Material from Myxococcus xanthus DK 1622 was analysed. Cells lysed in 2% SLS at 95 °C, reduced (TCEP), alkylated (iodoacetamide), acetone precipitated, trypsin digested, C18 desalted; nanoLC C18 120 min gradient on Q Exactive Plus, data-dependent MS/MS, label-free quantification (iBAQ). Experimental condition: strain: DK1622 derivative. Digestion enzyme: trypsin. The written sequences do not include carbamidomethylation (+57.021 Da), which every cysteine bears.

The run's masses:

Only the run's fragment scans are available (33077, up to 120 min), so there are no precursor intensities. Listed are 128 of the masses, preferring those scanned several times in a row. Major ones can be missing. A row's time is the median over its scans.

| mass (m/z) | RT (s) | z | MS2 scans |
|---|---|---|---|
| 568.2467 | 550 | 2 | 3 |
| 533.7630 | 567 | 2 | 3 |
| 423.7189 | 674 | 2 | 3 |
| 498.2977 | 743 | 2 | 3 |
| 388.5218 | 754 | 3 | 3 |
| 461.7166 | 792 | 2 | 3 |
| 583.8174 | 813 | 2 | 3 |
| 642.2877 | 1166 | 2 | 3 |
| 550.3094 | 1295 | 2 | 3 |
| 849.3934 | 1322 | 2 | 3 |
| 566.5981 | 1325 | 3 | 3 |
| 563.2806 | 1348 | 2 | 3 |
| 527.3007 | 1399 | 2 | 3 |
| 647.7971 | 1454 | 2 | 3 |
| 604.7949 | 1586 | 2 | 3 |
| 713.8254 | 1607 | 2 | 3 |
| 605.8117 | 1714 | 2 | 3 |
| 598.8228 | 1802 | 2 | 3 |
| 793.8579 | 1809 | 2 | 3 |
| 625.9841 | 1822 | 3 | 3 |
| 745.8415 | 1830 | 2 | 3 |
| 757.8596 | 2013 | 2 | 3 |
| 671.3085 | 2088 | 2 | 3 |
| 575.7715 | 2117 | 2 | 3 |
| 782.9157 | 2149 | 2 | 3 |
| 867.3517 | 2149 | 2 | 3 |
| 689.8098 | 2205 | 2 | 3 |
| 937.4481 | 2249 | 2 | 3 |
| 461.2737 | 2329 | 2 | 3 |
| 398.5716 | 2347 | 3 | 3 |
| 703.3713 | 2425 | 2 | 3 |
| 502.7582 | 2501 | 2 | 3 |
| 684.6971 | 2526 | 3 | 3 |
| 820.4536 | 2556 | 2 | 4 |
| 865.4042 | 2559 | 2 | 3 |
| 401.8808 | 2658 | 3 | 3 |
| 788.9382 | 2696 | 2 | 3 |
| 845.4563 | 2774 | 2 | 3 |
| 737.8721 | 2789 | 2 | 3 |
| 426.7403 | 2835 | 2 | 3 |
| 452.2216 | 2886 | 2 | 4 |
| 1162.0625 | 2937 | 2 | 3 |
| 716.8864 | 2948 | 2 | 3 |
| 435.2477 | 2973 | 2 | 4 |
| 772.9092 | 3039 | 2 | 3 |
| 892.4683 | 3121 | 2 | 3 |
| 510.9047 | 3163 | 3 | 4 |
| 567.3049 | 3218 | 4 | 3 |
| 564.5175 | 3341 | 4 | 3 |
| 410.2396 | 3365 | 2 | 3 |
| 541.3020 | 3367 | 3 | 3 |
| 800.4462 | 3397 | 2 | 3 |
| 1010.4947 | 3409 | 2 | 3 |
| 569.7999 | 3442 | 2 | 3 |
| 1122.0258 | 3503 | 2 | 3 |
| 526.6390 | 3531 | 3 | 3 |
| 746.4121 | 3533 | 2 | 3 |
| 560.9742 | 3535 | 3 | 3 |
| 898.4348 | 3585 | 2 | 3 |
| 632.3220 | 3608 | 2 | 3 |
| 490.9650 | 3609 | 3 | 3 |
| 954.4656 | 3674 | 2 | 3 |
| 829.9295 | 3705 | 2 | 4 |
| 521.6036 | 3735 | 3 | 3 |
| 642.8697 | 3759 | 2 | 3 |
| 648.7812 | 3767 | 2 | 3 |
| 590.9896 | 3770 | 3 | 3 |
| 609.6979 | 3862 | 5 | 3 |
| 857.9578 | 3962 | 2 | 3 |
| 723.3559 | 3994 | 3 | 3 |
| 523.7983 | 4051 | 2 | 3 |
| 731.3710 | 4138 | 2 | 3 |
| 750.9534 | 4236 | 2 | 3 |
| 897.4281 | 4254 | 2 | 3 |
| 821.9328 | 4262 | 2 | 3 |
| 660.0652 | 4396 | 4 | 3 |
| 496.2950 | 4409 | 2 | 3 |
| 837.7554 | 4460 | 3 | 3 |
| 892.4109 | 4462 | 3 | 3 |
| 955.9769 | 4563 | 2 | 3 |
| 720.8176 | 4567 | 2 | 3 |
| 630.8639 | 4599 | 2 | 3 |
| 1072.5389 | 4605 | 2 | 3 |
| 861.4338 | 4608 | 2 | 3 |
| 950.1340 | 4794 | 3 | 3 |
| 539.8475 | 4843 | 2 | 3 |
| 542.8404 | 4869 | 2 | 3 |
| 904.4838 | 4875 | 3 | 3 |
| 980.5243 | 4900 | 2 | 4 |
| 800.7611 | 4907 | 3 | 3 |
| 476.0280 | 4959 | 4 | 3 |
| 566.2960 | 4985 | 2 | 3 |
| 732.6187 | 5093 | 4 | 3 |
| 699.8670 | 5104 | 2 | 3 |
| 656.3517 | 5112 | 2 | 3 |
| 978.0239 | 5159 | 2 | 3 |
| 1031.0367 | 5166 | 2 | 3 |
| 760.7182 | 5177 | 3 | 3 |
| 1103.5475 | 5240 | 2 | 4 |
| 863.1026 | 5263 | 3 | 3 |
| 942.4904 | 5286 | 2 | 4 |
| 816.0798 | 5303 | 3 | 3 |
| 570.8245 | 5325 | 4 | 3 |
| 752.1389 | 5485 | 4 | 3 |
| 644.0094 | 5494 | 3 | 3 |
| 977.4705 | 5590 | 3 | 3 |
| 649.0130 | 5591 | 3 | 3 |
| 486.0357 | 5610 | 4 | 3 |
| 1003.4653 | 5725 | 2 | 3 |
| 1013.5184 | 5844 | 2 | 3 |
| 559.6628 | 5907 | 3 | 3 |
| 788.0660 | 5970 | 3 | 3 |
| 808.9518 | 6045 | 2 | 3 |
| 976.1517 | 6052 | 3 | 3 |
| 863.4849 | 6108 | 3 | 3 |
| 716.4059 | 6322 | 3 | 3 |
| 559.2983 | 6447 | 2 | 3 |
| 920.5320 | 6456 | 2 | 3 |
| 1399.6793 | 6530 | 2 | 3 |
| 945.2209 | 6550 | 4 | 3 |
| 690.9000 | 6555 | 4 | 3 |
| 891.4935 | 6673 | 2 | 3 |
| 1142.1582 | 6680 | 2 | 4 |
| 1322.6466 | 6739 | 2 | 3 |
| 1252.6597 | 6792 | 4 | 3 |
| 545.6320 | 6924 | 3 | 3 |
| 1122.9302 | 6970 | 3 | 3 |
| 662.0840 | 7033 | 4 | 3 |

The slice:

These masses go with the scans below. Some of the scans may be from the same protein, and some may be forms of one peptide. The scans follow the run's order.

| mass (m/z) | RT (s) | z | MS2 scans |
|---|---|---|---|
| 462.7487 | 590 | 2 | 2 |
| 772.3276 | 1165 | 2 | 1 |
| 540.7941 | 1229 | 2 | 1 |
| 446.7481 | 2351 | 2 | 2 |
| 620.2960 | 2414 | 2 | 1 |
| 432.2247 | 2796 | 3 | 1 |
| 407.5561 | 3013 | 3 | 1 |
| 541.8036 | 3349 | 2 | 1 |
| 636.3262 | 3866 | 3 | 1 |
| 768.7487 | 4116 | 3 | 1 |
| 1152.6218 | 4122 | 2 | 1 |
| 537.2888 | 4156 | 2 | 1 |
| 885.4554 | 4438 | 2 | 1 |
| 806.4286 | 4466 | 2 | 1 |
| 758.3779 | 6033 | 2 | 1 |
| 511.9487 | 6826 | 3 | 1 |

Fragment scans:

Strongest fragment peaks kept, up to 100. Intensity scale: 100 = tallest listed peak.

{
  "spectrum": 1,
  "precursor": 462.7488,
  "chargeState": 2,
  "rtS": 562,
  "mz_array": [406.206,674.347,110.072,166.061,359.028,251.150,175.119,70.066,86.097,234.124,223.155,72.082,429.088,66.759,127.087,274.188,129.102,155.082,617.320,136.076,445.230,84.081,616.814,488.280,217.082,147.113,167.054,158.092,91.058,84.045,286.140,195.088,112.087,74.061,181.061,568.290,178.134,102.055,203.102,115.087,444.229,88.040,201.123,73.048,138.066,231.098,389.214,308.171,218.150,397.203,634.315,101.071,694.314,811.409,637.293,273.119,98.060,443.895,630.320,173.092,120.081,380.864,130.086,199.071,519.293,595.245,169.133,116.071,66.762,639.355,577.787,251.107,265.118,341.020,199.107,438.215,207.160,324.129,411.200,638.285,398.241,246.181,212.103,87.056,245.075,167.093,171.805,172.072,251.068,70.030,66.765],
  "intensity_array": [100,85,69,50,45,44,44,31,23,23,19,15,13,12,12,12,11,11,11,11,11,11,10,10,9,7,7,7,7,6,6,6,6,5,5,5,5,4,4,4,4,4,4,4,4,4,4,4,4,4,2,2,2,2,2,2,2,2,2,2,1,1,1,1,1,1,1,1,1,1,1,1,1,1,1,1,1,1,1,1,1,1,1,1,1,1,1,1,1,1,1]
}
Explained peaks: 72.082 imm V; 84.045 imm E-H2O; 86.097 imm L/I; 88.040 imm D; 102.055 imm E; 110.072 imm H; 112.087 imm R-NH3; 158.092 y1-NH3; 167.093 int. HG-CO; 175.119 y1; 195.088 int. HG; 223.155 a2; 251.150 b2; 273.119 y2-NH3; 286.140 int. GEV; 308.171 b3; 324.129 int. HGE; 389.214 y3; 397.203 y7-H2O++; 406.206 y7++; 488.280 y4; 617.320 y5; 674.347 y6; 811.409 y7
Potential peptides:
- IHGEVVDR: confident

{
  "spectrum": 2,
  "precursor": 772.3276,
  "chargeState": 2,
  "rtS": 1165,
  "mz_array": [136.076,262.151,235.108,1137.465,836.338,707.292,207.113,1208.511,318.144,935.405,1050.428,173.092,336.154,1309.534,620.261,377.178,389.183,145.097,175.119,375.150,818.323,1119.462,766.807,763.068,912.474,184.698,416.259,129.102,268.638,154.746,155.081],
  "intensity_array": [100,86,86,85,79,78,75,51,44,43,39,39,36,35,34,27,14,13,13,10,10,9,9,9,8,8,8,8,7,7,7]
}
Explained peaks: 136.076 imm Y; 145.097 int. AT-CO; 155.081 int. AT-H2O; 173.092 int. AT; 175.119 y1; 207.113 a2; 235.108 b2; 262.151 y2; 318.144 b3-H2O; 336.154 b3; 375.150 int. TASD; 377.178 y3; 389.183 b4-H2O; 620.261 y6; 707.292 y7; 818.323 y8-H2O; 836.338 y8; 935.405 y9; 1050.428 y10; 1119.462 y11-H2O; 1137.465 y11; 1208.511 y12
Potential peptides:
- YATASDVESGADDSR: confident

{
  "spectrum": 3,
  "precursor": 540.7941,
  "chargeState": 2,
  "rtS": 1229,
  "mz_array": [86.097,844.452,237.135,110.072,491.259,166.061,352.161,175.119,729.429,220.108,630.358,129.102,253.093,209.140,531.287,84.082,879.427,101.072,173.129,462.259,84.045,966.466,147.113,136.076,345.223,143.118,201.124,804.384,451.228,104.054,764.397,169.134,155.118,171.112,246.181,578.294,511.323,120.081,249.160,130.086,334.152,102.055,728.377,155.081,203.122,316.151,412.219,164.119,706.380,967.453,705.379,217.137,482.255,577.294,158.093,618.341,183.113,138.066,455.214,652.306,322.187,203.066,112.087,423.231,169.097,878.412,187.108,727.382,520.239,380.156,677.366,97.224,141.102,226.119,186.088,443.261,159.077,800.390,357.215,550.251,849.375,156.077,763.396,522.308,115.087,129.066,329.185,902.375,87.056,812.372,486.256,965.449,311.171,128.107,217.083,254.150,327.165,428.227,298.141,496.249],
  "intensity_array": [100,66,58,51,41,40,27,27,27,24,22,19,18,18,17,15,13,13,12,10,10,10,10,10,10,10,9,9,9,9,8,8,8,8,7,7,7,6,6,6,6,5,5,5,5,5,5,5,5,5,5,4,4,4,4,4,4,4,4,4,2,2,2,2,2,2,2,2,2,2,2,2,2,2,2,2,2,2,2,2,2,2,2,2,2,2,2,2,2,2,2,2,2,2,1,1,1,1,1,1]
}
Explained peaks: 84.045 imm E-H2O; 86.097 imm L/I; 102.055 imm E; 110.072 imm H; 112.087 imm R-NH3; 143.118 int. GI-CO; 158.093 y1-NH3; 171.112 int. GI; 175.119 y1; 209.140 a2; 237.135 b2; 253.093 int. HD; 334.152 b3-H2O; 345.223 y3; 352.161 b3; 423.231 a4; 451.228 b4; 482.255 y9-H2O++; 491.259 y9++; 531.287 y5; 630.358 y6; 729.429 y7; 844.452 y8
Potential peptides:
- VHDVVGEGIR: confident
Probable co-eluting peptide: LSDSVDSTVR/2 at m/z 539.77, with 201.124 b2; 316.151 b3; 577.294 y5; 763.396 y7; 965.449 y9

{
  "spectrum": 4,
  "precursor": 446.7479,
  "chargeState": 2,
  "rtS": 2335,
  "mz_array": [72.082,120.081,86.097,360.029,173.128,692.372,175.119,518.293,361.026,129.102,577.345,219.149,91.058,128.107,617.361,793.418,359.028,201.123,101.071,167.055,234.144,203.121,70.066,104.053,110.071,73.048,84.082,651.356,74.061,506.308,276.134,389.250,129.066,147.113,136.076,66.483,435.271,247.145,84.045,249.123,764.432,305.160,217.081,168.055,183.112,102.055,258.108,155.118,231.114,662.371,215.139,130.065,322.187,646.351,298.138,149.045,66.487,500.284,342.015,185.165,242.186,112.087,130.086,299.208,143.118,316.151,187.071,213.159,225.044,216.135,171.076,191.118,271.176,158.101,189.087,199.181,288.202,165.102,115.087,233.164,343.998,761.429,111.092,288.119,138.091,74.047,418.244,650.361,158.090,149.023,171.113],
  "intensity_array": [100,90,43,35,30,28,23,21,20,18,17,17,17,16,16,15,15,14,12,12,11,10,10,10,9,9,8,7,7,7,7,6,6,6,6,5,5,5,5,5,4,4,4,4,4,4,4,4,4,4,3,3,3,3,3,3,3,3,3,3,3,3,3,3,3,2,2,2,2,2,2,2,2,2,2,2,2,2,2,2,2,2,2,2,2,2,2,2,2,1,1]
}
Explained peaks: 72.082 imm V; 74.061 imm T; 86.097 imm L/I; 112.087 imm R-NH3; 120.081 imm F; 158.090 y1-NH3; 173.128 a2; 175.119 y1; 183.112 b2-H2O; 187.071 int. DA; 189.087 int. TD-CO; 201.123 b2; 217.081 int. TD; 258.108 int. DAA; 288.119 int. TDA; 298.138 b3-H2O; 305.160 y2-NH3; 316.151 b3; 322.187 y2; 418.244 y3-NH3; 435.271 y3; 506.308 y4; 577.345 y5; 692.372 y6; 793.418 y7
Potential peptides:
- VTDAALFR: confident

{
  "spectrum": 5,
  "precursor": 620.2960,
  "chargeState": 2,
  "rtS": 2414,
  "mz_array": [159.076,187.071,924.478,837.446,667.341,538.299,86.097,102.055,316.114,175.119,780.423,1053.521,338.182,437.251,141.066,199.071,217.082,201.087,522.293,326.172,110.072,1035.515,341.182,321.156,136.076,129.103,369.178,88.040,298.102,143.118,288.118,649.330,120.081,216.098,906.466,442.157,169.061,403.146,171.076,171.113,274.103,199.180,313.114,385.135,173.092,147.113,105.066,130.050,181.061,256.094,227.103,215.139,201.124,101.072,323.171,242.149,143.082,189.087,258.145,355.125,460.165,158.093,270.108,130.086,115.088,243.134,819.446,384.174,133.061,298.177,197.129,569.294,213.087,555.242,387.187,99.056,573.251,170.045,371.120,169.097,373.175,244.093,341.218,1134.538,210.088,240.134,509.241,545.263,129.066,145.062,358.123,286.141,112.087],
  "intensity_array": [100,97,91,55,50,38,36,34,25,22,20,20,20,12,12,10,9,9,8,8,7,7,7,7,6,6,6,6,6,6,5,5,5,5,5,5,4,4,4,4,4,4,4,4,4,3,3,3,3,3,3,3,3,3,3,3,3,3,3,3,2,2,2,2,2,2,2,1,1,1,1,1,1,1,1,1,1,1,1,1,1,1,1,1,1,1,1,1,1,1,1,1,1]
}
Explained peaks: 86.097 imm L/I; 88.040 a1; 102.055 imm E; 112.087 imm R-NH3; 136.076 imm Y; 143.118 int. GL-CO; 145.062 int. SG; 158.093 y1-NH3; 159.076 a2; 169.061 b2-H2O; 171.113 int. GL; 173.092 int. AE-CO; 175.119 y1; 187.071 b2; 189.087 int. ES-CO; 199.071 int. ES-H2O; 201.087 int. AE; 201.124 int. TV; 215.139 int. LE-CO; 217.082 int. ES; 240.134 int. SGL-H2O; 243.134 int. LE; 256.094 int. ESG-H2O; 258.145 int. SGL; 274.103 int. ESG; 288.118 a3; 298.102 b3-H2O; 316.114 b3; 321.156 y2-NH3; 338.182 y2; 385.135 b4-H2O; 387.187 int. ESGL; 403.146 b4; 437.251 y3; 442.157 b5-H2O; 460.165 b5; 538.299 y4; 555.242 b6-H2O; 573.251 b6; 649.330 y5-H2O; 667.341 y5; 780.423 y6; 837.446 y7; 906.466 y8-H2O; 924.478 y8; 1035.515 y9-H2O; 1053.521 y9
Potential peptides:
- DAESGLETVYR: confident

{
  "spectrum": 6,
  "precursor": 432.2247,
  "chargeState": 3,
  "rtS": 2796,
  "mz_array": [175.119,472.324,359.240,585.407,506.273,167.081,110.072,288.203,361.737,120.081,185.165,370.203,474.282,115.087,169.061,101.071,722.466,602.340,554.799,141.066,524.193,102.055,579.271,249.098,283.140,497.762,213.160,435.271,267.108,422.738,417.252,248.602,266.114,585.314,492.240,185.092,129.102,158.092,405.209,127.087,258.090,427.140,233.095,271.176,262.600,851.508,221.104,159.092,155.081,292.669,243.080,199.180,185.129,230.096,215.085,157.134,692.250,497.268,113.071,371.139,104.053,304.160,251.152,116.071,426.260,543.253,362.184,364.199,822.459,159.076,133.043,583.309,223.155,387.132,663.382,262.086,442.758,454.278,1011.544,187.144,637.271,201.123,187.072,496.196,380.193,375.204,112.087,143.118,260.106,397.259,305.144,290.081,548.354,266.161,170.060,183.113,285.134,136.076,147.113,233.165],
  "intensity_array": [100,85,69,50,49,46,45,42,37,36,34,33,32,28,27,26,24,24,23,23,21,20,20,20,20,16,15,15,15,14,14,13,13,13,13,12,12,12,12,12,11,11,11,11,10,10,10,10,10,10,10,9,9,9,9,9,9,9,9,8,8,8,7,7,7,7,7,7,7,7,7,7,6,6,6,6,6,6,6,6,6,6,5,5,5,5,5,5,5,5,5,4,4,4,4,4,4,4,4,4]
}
Explained peaks: 102.055 a1; 110.072 imm H; 112.087 imm R-NH3; 127.087 int. GP-CO; 133.043 imm C(cam); 155.081 int. GP; 157.134 int. LA-CO; 158.092 y1-NH3; 159.076 a2; 169.061 b2-H2O; 175.119 y1; 185.129 int. LA; 187.072 b2; 223.155 int. HL-CO; 230.096 int. PC-CO; 249.098 int. EH-H2O; 251.152 int. HL; 258.090 int. PC; 262.086 int. CE-CO; 266.114 b3-H2O; 267.108 int. EH; 271.176 y2-NH3; 288.203 y2; 290.081 int. CE; 359.240 y3; 361.737 y6++; 362.184 int. EHL-H2O; 370.203 y9+++; 380.193 int. EHL; 387.132 int. PCE; 417.252 y7-H2O++; 426.260 y7++; 427.140 int. CEH; 435.271 int. HLLA; 472.324 y4; 497.268 y8-H2O++; 497.762 y8-NH3++; 506.273 y8++; 524.193 int. PCEH; 554.799 y9++; 583.309 y10++; 585.407 y5; 637.271 int. PCEHL; 692.250 b6-H2O; 722.466 y6; 851.508 y7; 1011.544 y8
Potential peptides:
- EGPCEHLLALR: confident

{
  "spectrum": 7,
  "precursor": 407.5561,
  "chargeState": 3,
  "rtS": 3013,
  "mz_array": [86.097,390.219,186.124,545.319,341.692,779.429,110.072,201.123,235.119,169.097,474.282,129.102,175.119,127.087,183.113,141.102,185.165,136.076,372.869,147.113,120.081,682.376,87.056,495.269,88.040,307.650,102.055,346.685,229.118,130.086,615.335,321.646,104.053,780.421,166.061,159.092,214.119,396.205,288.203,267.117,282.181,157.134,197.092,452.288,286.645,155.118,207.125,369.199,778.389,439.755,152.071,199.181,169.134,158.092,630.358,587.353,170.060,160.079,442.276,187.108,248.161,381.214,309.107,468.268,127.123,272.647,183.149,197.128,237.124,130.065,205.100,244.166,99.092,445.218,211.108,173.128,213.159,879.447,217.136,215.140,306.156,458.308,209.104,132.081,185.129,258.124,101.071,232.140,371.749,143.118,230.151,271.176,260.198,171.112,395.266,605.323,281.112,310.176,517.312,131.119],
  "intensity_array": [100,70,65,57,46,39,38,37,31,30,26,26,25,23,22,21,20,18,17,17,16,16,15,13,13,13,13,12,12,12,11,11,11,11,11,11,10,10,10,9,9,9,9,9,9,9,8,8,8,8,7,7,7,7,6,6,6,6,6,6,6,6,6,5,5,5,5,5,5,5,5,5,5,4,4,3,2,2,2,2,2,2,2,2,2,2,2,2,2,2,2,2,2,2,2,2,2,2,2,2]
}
Explained peaks: 86.097 imm L/I; 87.056 a1; 102.055 imm E; 110.072 imm H; 158.092 y1-NH3; 159.092 imm W; 169.134 int. VP-CO; 175.119 y1; 186.124 a2; 197.092 b2-NH3; 197.128 int. VP; 201.123 int. VE-CO; 207.125 int. PH-CO; 209.104 int. HA; 211.108 int. VE-H2O; 214.119 b2; 229.118 int. VE; 235.119 int. PH; 258.124 int. AW; 271.176 y2-NH3; 288.203 y2; 306.156 int. PHA; 341.692 y5++; 390.219 y6++; 439.755 y7++; 474.282 y3; 495.269 y8-H2O++; 545.319 y4; 605.323 int. PHAWL; 682.376 y5; 779.429 y6
Potential peptides:
- NVEVPHAWLR: confident

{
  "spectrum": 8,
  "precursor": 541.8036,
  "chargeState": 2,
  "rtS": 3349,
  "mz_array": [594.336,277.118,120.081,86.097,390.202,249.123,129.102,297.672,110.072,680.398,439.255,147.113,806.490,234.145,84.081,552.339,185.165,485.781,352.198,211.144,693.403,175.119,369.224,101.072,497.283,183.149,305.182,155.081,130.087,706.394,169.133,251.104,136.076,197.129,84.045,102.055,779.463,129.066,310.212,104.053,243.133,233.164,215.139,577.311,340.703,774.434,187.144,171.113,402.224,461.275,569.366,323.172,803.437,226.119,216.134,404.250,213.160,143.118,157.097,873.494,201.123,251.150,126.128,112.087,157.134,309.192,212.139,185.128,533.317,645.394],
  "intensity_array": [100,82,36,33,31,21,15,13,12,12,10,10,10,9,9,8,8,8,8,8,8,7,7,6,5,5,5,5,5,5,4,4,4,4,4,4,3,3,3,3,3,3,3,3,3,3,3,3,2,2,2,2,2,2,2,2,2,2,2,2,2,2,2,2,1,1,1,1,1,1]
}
Explained peaks: 84.045 imm E-H2O; 86.097 imm L/I; 101.072 int. GA-CO; 102.055 imm E; 112.087 imm R-NH3; 120.081 imm F; 129.066 int. GA; 155.081 int. PG; 169.133 int. VP-CO; 175.119 y1; 185.165 int. LV-CO; 197.129 int. VP; 213.160 int. LV; 215.139 int. EL-CO; 226.119 int. PGA; 243.133 int. EL; 249.123 a2; 277.118 b2; 297.672 y6++; 310.212 int. LVP; 323.172 int. PGAP; 352.198 y3-NH3; 369.224 y3; 390.202 b3; 439.255 int. ELVP; 497.283 y5; 577.311 y6-NH3; 594.336 y6; 693.403 y7; 806.490 y8
Potential peptides:
- FELVPGAPPR: confident

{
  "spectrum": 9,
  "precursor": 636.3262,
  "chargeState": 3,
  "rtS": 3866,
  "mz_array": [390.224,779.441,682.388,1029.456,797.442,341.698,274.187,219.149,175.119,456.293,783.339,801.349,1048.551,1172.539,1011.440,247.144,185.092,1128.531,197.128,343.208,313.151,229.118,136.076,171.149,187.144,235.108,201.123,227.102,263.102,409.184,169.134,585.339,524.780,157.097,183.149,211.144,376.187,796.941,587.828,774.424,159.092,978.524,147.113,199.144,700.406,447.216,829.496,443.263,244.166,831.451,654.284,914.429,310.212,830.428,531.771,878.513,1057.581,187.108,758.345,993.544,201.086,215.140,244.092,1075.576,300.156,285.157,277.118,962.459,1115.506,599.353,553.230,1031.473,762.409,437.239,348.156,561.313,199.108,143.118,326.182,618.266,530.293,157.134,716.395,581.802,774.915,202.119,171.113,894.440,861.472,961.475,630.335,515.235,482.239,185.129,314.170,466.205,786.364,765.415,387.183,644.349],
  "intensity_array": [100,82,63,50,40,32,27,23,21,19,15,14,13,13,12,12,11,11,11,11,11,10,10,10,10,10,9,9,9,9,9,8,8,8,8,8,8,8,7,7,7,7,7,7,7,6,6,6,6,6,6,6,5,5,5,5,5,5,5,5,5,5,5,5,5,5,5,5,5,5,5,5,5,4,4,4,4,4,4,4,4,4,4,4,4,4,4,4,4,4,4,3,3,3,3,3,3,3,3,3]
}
Explained peaks: 169.134 int. VP-CO; 175.119 y1; 183.149 int. LP-CO; 197.128 int. VP; 199.108 int. PE-CO; 201.086 b2; 201.123 int. LD-CO; 211.144 int. LP; 227.102 int. PE; 229.118 int. LD; 277.118 b6++; 326.182 y3-NH3; 341.698 y6++; 343.208 y3; 376.187 int. FLD; 390.224 y7++; 409.184 b4; 437.239 int. PPEL; 456.293 y4; 466.205 b5; 515.235 b10++; 553.230 b6; 585.339 y5; 654.284 b7; 682.388 y6; 762.409 y7-NH3; 779.441 y7; 783.339 b8-H2O; 801.349 b8; 861.472 y8-NH3; 878.513 y8; 914.429 b9; 993.544 y9; 1029.456 b10; 1128.531 b11
Potential peptides:
- EAAHGSTFLDVPPELPAR: confident

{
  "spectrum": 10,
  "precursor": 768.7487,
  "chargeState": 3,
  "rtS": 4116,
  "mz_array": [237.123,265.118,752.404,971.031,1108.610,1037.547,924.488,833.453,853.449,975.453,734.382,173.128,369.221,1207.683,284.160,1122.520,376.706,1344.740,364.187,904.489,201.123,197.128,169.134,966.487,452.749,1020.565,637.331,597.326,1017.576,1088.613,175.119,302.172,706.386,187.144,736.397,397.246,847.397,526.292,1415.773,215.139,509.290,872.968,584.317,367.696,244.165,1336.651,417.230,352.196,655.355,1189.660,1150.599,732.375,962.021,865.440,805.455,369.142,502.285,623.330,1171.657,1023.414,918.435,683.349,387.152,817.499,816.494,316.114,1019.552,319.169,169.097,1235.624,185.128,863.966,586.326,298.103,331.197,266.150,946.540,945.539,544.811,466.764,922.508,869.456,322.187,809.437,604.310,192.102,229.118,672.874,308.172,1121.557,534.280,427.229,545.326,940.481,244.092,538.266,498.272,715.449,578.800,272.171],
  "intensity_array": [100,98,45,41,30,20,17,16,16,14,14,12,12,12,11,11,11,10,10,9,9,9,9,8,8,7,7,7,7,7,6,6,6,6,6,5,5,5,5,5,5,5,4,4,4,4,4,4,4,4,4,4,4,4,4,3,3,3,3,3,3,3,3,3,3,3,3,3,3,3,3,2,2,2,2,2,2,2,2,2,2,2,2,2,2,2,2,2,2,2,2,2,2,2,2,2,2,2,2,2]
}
Explained peaks: 169.097 int. PA; 169.134 int. VP-CO; 173.128 int. SL-CO; 175.119 y1; 185.128 int. AL; 197.128 int. VP; 201.123 int. SL; 237.123 a2; 265.118 b2; 266.150 int. PVS-H2O; 272.171 y2; 284.160 int. PVS; 308.172 int. AHV; 352.196 y3-NH3; 364.187 b3; 367.696 y7-H2O++; 369.221 y3; 376.706 y7++; 397.246 int. PVSL; 427.229 y8++; 584.317 y5; 597.326 int. PVSLEA; 655.355 y6; 672.874 y13++; 752.404 y7; 853.449 y8; 863.966 y17-H2O++; 872.968 y17++; 904.489 b18++; 922.508 y18++; 924.488 y9; 962.021 y19-H2O++; 971.031 y19++; 1019.552 y10-H2O; 1020.565 y20++; 1108.610 y11; 1189.660 y12-H2O; 1207.683 y12; 1344.740 y13; 1415.773 y14
Potential peptides:
- TYVPVSLEAHVALATPASQPPR: confident

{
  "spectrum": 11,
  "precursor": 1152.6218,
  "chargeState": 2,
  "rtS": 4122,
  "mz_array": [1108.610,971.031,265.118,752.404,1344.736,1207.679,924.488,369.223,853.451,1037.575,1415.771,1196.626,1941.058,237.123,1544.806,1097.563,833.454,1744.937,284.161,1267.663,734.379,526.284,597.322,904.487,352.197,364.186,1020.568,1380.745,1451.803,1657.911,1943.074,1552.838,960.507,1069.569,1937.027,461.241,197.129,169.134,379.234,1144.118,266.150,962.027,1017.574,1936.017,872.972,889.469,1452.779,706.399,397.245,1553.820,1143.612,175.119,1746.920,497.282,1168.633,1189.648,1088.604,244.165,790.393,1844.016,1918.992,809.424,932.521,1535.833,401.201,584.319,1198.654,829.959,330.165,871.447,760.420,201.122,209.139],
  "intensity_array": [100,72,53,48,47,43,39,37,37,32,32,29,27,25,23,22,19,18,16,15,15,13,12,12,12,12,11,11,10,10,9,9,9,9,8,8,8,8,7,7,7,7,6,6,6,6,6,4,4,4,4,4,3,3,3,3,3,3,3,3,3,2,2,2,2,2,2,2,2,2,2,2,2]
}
Same neutral mass as scan 10, in a different charge state and at about the same time. The peaks in common include scan 10's y9, y11, y12, y13, y14, y17++, y19++ and y20++.
Explained peaks: 169.134 int. VP-CO; 175.119 y1; 197.129 int. VP; 201.122 int. SL; 237.123 a2; 265.118 b2; 266.150 int. PVS-H2O; 284.161 int. PVS; 330.165 int. SLE; 352.197 y3-NH3; 364.186 b3; 369.223 y3; 397.245 int. PVSL; 401.201 int. SLEA; 461.241 b4; 497.282 y4; 526.284 int. PVSLE; 584.319 y5; 597.322 int. PVSLEA; 752.404 y7; 760.420 b7; 853.451 y8; 871.447 b8-H2O; 872.972 y17++; 889.469 b8; 904.487 b18++; 924.488 y9; 960.507 b9; 962.027 y19-H2O++; 971.031 y19++; 1020.568 y20++; 1037.575 y10; 1069.569 a10; 1097.563 b10; 1108.610 y11; 1143.612 parent-H2O++; 1144.118 parent-NH3++; 1168.633 a11; 1196.626 b11; 1207.679 y12; 1267.663 b12; 1344.736 y13; 1380.745 b13; 1415.771 y14; 1451.803 b14; 1544.806 y15; 1552.838 b15; 1657.911 y16; 1744.937 y17; 1844.016 y18; 1918.992 b19-NH3; 1936.017 b19; 1937.027 b19 isotope; 1941.058 y19
Potential peptides:
- TYVPVSLEAHVALATPASQPPR: confident

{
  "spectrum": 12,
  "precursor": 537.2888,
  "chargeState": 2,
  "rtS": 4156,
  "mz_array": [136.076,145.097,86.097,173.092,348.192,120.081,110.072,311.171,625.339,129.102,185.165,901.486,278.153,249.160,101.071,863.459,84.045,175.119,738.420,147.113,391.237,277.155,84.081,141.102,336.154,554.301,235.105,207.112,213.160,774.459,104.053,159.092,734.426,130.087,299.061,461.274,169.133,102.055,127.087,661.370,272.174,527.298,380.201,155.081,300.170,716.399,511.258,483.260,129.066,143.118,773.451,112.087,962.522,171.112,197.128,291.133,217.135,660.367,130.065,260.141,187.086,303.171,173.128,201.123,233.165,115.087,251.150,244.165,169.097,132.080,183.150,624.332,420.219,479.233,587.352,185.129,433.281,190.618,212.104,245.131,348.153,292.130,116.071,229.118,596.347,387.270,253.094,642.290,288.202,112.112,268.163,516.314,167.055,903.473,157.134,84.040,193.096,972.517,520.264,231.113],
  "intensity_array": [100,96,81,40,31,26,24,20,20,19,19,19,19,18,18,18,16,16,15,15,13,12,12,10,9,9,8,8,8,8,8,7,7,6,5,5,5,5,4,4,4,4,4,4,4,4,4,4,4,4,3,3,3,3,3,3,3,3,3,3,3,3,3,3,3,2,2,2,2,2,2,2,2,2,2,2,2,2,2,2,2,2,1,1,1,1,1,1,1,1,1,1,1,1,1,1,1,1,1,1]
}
Explained peaks: 84.081 imm K-NH3; 86.097 imm L/I; 104.053 imm M; 129.102 y1-H2O; 130.087 y1-NH3; 136.076 imm Y; 145.097 a2; 147.113 y1; 155.081 b2-H2O; 157.134 int. LA-CO; 173.092 b2; 185.129 int. LA; 217.135 int. LM-CO; 245.131 int. LM; 249.160 int. YL-CO; 260.141 y2-H2O; 277.155 int. YL; 278.153 y2; 336.154 b3; 348.192 int. AYL; 391.237 y3; 461.274 int. LAYL; 479.233 int. AYLM; 511.258 int. YLAY; 554.301 y4; 625.339 y5; 738.420 y6; 901.486 y7; 972.517 y8
Potential peptides:
- TAYLAYLMK: confident

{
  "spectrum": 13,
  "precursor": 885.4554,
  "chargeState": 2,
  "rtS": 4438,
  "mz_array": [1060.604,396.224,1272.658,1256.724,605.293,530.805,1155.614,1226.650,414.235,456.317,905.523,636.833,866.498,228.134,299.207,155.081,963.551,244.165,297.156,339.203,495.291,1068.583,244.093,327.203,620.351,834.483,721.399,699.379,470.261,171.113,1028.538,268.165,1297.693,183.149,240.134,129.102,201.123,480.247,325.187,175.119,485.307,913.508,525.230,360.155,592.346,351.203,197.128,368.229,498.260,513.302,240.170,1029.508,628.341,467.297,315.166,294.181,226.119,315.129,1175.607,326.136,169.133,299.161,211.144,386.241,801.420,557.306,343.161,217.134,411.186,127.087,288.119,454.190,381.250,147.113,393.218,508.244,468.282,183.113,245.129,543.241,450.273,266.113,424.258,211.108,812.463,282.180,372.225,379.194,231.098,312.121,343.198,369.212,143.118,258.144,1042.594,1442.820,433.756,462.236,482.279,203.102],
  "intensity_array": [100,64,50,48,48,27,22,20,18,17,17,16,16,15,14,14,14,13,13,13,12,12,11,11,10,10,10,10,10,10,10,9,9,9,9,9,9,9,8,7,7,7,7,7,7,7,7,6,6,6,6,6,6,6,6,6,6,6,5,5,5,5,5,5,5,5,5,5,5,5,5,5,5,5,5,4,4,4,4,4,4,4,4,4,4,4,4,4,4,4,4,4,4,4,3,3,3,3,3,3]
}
Explained peaks: 129.102 y1-H2O; 147.113 y1; 203.102 a2; 231.098 b2; 244.165 y2; 288.119 b3; 372.225 y4; 470.261 a5; 480.247 b5-H2O; 498.260 b5; 557.306 y6; 628.341 y7; 636.833 y13++; 699.379 y8; 812.463 y9; 913.508 y10; 1028.538 y11; 1175.607 y12; 1272.658 y13
Potential peptides:
- TEGPLPFDTLAANAGAPK: confident
Probable co-eluting peptide: AVGVSVPVPPPPTDPIVK/2 at m/z 885.01, with 171.113 b2; 228.134 b3; 327.203 b4; 414.235 b5; 456.317 y4; 513.302 b6; 866.498 y8; 963.551 y9; 1060.604 y10; 1256.724 y12; 1442.820 y14

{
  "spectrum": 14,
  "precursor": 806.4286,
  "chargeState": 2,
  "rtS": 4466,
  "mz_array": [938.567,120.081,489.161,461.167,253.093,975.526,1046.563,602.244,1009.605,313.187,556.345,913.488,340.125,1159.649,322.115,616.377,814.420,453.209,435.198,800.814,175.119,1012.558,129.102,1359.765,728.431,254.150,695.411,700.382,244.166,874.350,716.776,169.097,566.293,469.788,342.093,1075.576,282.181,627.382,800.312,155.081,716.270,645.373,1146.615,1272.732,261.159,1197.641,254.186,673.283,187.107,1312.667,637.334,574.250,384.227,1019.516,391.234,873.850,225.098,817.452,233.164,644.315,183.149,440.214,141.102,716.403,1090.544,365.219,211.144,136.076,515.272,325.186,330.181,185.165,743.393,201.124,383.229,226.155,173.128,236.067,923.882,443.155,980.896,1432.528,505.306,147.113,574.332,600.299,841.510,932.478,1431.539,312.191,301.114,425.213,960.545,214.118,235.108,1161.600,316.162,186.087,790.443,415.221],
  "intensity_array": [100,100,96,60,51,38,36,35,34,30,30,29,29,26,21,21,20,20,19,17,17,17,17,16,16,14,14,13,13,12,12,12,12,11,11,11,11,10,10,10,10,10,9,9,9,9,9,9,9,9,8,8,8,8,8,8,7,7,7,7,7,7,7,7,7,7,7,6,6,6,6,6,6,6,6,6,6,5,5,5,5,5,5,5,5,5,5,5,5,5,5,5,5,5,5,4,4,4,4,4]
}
Explained peaks: 169.097 b2-H2O; 175.119 y1; 187.107 b2; 282.181 b3-H2O; 415.221 b4; 515.272 y4; 600.299 b6; 644.315 y5; 814.420 y7; 913.488 y8; 1012.558 y9; 1197.641 y11; 1312.667 y12
Potential peptides:
- VSLDGQVVAVEWGPR: fairly confident
Probable co-eluting peptide: DHSIIAPFDGVITAR/2 at m/z 806.43, with 253.093 b2; 340.125 b3; 453.209 b4; 566.293 b5; 616.377 y6; 637.334 b6; 975.526 y9; 1046.563 y10; 1159.649 y11; 1272.732 y12; 1359.765 y13

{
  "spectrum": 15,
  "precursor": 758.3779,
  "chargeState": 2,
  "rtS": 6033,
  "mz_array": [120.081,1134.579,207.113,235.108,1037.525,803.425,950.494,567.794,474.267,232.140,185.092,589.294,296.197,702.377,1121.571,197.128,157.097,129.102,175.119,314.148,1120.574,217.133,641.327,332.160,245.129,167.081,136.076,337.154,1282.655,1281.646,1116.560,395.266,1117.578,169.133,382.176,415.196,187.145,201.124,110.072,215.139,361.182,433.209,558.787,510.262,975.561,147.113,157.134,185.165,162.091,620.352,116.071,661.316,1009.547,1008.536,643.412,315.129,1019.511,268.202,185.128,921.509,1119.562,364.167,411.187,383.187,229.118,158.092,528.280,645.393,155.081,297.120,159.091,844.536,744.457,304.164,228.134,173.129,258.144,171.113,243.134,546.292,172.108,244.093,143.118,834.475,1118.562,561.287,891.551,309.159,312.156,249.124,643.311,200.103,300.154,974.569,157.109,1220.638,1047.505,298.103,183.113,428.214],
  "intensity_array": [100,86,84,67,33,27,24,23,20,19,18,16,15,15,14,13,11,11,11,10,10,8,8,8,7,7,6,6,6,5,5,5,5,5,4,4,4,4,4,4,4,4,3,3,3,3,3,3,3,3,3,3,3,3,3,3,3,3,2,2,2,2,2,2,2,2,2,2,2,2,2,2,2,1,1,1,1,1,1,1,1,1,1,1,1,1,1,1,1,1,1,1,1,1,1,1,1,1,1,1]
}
Explained peaks: 120.081 imm F; 157.097 int. PS-CO; 157.109 y1-H2O; 158.092 y1-NH3; 167.081 int. PS-H2O; 175.119 y1; 185.092 int. PS; 187.145 int. TL-CO; 197.128 int. TL-H2O; 201.124 int. LD-CO; 207.113 a2; 215.139 int. TL; 217.133 int. FP-CO; 229.118 int. LD; 232.140 y2; 235.108 b2; 243.134 int. LE; 245.129 int. FP; 249.124 int. FT; 300.154 int. LEG; 314.148 int. FPS-H2O; 332.160 int. FPS; 361.182 y3; 364.167 b3-H2O; 382.176 b3; 433.209 int. PSFT; 474.267 y4; 510.262 y9-H2O++; 546.292 int. PSFTL; 558.787 y10-H2O++; 567.794 y10++; 589.294 y5; 641.327 y11++; 661.316 int. PSFTLD; 702.377 y6; 803.425 y7; 950.494 y8; 1019.511 y9-H2O; 1037.525 y9; 1116.560 y10-H2O; 1134.579 y10; 1281.646 y11; 1282.655 y11 isotope
Potential peptides:
- SFFPSFTLDLEGR: confident

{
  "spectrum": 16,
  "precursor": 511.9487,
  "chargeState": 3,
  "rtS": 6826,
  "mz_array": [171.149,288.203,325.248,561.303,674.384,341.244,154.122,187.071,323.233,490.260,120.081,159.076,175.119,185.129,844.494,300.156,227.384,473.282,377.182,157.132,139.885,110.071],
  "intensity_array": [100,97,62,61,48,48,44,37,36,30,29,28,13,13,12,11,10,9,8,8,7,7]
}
Explained peaks: 120.081 imm F; 157.132 int. AL-CO; 159.076 a2; 175.119 y1; 185.129 int. AL; 187.071 b2; 288.203 y2; 300.156 b3; 377.182 int. ATFG; 490.260 y4; 561.303 y5; 674.384 y6; 844.494 y8
Potential peptides:
- DALAATFGILASDLR: confident

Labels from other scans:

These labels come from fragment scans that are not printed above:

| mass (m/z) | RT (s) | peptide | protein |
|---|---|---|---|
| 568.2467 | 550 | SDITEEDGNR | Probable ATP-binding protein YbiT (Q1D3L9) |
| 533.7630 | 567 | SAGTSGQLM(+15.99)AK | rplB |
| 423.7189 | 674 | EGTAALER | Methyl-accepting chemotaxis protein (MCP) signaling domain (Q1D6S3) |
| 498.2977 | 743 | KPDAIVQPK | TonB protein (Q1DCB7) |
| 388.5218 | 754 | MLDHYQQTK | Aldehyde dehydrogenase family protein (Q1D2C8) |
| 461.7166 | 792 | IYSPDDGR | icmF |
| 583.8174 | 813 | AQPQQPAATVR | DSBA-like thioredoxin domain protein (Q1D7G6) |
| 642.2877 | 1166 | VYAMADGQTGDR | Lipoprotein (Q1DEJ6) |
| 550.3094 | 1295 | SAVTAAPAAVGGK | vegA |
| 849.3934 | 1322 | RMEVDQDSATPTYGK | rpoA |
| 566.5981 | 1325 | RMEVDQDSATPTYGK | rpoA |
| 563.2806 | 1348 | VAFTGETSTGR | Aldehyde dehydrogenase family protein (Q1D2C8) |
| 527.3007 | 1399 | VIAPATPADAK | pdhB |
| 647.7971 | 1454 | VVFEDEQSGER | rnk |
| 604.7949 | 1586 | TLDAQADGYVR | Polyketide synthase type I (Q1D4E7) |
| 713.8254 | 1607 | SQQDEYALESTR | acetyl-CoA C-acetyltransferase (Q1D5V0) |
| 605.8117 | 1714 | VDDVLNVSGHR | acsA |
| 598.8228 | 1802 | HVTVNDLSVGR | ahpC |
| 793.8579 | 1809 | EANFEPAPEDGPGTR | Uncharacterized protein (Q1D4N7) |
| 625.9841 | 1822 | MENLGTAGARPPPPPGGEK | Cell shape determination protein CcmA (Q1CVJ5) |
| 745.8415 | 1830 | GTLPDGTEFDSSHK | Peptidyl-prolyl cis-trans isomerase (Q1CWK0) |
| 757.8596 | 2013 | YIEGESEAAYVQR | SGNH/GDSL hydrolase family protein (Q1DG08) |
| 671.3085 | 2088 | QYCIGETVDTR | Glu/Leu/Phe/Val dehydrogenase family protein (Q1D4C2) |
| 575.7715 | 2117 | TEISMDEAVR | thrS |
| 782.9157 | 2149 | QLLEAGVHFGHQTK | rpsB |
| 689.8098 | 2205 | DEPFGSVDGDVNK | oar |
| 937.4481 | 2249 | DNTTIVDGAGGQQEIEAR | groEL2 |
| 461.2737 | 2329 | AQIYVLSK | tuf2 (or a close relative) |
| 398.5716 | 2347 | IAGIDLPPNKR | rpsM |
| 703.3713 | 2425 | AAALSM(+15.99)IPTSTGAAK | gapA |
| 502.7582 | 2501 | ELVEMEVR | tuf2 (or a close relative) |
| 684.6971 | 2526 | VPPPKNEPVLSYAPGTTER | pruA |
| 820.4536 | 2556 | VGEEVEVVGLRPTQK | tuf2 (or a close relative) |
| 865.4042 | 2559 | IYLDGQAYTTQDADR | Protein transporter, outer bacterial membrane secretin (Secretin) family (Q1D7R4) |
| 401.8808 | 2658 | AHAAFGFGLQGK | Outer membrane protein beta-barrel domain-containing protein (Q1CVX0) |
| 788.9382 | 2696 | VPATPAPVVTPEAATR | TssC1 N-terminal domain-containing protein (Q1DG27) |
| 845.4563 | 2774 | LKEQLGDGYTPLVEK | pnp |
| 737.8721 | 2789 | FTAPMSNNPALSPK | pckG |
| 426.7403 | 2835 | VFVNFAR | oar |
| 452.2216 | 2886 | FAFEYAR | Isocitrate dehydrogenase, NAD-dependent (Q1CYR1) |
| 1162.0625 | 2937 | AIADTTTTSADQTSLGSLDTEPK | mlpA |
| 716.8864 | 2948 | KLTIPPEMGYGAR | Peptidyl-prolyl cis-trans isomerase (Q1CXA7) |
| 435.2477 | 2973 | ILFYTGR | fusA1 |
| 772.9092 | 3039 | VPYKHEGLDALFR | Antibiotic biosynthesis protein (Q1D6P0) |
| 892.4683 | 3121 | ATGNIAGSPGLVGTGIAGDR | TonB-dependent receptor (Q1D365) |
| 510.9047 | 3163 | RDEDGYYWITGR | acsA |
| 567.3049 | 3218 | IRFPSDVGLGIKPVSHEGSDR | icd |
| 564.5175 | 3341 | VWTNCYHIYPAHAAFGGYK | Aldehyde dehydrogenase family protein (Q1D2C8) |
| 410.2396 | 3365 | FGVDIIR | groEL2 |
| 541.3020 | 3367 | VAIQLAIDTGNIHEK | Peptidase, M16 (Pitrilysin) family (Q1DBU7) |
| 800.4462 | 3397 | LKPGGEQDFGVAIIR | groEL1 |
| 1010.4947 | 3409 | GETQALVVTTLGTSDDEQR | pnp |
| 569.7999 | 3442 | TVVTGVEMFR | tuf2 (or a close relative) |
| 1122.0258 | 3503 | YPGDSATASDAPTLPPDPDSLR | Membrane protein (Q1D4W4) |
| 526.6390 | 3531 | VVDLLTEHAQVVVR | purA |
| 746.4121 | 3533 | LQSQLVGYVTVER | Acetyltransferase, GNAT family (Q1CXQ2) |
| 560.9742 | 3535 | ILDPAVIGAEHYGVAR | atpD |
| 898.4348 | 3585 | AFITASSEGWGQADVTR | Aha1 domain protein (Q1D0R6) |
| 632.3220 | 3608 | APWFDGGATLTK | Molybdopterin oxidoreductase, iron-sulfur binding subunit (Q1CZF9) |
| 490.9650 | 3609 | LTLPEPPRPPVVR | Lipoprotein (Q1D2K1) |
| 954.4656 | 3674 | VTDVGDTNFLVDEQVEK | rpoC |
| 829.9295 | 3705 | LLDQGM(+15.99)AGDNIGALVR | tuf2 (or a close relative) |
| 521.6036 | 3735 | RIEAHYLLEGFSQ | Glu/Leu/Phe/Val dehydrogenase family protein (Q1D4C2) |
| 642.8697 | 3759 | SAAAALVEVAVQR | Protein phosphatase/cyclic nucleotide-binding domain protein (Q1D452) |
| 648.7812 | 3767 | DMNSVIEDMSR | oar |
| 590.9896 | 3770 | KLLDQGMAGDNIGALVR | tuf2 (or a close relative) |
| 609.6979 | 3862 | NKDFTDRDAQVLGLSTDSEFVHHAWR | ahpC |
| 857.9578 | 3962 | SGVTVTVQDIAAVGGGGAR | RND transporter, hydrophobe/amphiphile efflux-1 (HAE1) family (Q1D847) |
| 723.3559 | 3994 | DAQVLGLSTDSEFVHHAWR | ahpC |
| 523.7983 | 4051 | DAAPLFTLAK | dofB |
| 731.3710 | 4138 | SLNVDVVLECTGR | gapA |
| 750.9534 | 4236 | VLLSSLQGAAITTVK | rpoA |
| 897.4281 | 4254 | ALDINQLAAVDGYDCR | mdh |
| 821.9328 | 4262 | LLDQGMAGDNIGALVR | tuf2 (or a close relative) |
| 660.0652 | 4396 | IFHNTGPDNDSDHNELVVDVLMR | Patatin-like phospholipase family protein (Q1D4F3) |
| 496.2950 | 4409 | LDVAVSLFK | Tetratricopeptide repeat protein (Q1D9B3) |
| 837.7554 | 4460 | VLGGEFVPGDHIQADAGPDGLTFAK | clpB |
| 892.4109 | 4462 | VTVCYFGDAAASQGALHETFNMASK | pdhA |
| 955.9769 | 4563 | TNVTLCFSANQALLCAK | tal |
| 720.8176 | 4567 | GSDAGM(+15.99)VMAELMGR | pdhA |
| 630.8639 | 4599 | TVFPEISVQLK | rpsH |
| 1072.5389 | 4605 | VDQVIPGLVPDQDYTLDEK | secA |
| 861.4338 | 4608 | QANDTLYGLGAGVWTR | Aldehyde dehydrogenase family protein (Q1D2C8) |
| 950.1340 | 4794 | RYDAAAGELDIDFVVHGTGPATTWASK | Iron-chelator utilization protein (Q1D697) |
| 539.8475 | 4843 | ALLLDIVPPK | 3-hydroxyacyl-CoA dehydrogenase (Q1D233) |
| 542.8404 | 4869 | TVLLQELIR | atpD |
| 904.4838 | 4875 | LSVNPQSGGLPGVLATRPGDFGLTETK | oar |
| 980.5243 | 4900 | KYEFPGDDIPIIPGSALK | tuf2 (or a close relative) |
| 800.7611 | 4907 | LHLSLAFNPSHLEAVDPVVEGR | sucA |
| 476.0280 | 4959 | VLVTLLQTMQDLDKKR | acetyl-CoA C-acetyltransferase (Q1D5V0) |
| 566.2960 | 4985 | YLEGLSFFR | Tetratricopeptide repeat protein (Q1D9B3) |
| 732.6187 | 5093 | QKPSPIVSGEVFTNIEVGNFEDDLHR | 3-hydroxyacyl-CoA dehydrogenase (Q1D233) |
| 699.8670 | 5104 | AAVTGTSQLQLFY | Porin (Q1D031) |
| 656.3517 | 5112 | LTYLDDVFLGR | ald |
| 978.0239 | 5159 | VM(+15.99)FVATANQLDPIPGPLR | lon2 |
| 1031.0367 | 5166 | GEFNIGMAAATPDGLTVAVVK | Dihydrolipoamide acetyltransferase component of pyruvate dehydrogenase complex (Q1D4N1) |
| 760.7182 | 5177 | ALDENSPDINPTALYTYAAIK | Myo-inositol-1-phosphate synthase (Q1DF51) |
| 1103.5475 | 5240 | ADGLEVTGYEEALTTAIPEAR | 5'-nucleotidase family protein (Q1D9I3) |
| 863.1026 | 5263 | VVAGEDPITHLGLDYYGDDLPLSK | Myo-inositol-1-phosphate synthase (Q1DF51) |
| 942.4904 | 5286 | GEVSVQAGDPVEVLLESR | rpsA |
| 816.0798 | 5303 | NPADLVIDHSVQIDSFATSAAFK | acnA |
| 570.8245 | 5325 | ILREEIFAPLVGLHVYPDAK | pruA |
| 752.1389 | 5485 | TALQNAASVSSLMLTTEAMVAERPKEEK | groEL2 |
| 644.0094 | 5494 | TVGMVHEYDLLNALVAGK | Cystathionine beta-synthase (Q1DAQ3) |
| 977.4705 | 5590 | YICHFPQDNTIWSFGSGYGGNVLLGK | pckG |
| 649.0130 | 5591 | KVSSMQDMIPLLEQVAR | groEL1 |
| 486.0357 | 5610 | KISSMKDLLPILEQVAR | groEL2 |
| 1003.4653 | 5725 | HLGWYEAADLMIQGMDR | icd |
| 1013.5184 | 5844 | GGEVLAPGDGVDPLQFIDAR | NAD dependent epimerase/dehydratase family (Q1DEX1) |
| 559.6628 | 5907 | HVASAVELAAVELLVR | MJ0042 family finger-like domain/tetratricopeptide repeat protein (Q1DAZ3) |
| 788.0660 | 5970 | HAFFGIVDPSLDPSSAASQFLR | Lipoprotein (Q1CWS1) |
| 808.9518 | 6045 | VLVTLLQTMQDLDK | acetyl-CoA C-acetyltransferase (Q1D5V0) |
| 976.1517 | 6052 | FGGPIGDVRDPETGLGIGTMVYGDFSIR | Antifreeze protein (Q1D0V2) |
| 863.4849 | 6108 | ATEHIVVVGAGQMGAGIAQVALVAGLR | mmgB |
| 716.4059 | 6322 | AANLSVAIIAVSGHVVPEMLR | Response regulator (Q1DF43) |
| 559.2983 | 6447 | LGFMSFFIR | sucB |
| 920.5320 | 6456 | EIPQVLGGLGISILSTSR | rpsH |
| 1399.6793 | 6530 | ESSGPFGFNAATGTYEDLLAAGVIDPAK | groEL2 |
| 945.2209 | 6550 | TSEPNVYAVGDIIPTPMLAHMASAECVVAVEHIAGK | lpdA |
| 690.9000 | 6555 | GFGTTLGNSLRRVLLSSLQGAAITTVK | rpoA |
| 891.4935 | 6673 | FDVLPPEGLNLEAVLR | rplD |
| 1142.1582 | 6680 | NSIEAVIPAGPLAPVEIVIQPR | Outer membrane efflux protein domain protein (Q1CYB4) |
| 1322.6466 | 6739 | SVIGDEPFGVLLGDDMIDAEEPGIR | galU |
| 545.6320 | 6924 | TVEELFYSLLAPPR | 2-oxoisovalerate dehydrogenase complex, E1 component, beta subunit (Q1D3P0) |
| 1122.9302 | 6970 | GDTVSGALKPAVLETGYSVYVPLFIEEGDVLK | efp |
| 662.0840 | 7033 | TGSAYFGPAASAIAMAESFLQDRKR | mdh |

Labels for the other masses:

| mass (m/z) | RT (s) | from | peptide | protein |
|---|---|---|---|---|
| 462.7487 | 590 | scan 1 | IHGEVVDR | SWIM zinc finger domain protein (Q1DFZ9) |
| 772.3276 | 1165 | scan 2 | YATASDVESGADDSR | SWIM zinc finger domain protein (Q1DFZ9) |
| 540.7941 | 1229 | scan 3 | VHDVVGEGIR | SWIM zinc finger domain protein (Q1DFZ9) |
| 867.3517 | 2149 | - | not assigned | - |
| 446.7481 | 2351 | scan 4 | VTDAALFR | SWIM zinc finger domain protein (Q1DFZ9) |
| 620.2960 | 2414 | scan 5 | DAESGLETVYR | SWIM zinc finger domain protein (Q1DFZ9) |
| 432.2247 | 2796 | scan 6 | EGPCEHLLALR | SWIM zinc finger domain protein (Q1DFZ9) |
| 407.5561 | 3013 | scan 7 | NVEVPHAWLR | SWIM zinc finger domain protein (Q1DFZ9) |
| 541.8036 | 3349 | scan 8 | FELVPGAPPR | SWIM zinc finger domain protein (Q1DFZ9) |
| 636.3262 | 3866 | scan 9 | EAAHGSTFLDVPPELPAR | SWIM zinc finger domain protein (Q1DFZ9) |
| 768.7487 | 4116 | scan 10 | TYVPVSLEAHVALATPASQPPR | SWIM zinc finger domain protein (Q1DFZ9) |
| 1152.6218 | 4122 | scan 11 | TYVPVSLEAHVALATPASQPPR | SWIM zinc finger domain protein (Q1DFZ9) |
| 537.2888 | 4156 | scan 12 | TAYLAYLMK | SWIM zinc finger domain protein (Q1DFZ9) |
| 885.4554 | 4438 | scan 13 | TEGPLPFDTLAANAGAPK | SWIM zinc finger domain protein (Q1DFZ9) |
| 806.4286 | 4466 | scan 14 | VSLDGQVVAVEWGPR | SWIM zinc finger domain protein (Q1DFZ9) |
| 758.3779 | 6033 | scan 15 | SFFPSFTLDLEGR | SWIM zinc finger domain protein (Q1DFZ9) |
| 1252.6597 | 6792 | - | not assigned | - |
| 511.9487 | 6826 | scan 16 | DALAATFGILASDLR | SWIM zinc finger domain protein (Q1DFZ9) |

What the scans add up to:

- Scans 1, 2, 3, 4, 5, 6, 7, 8, 9, 10, 11, 12, 13, 14, 15 and 16: 15 peptides of SWIM zinc finger domain protein (MXAN_0141, Q1DFZ9). These scans cover residues 13-27, 45-67, 74-82, 150-167, 173-194, 198-207, 251-260, 368-385, 455-472, 477-489, 507-517 and 551-576 of its 617 residues.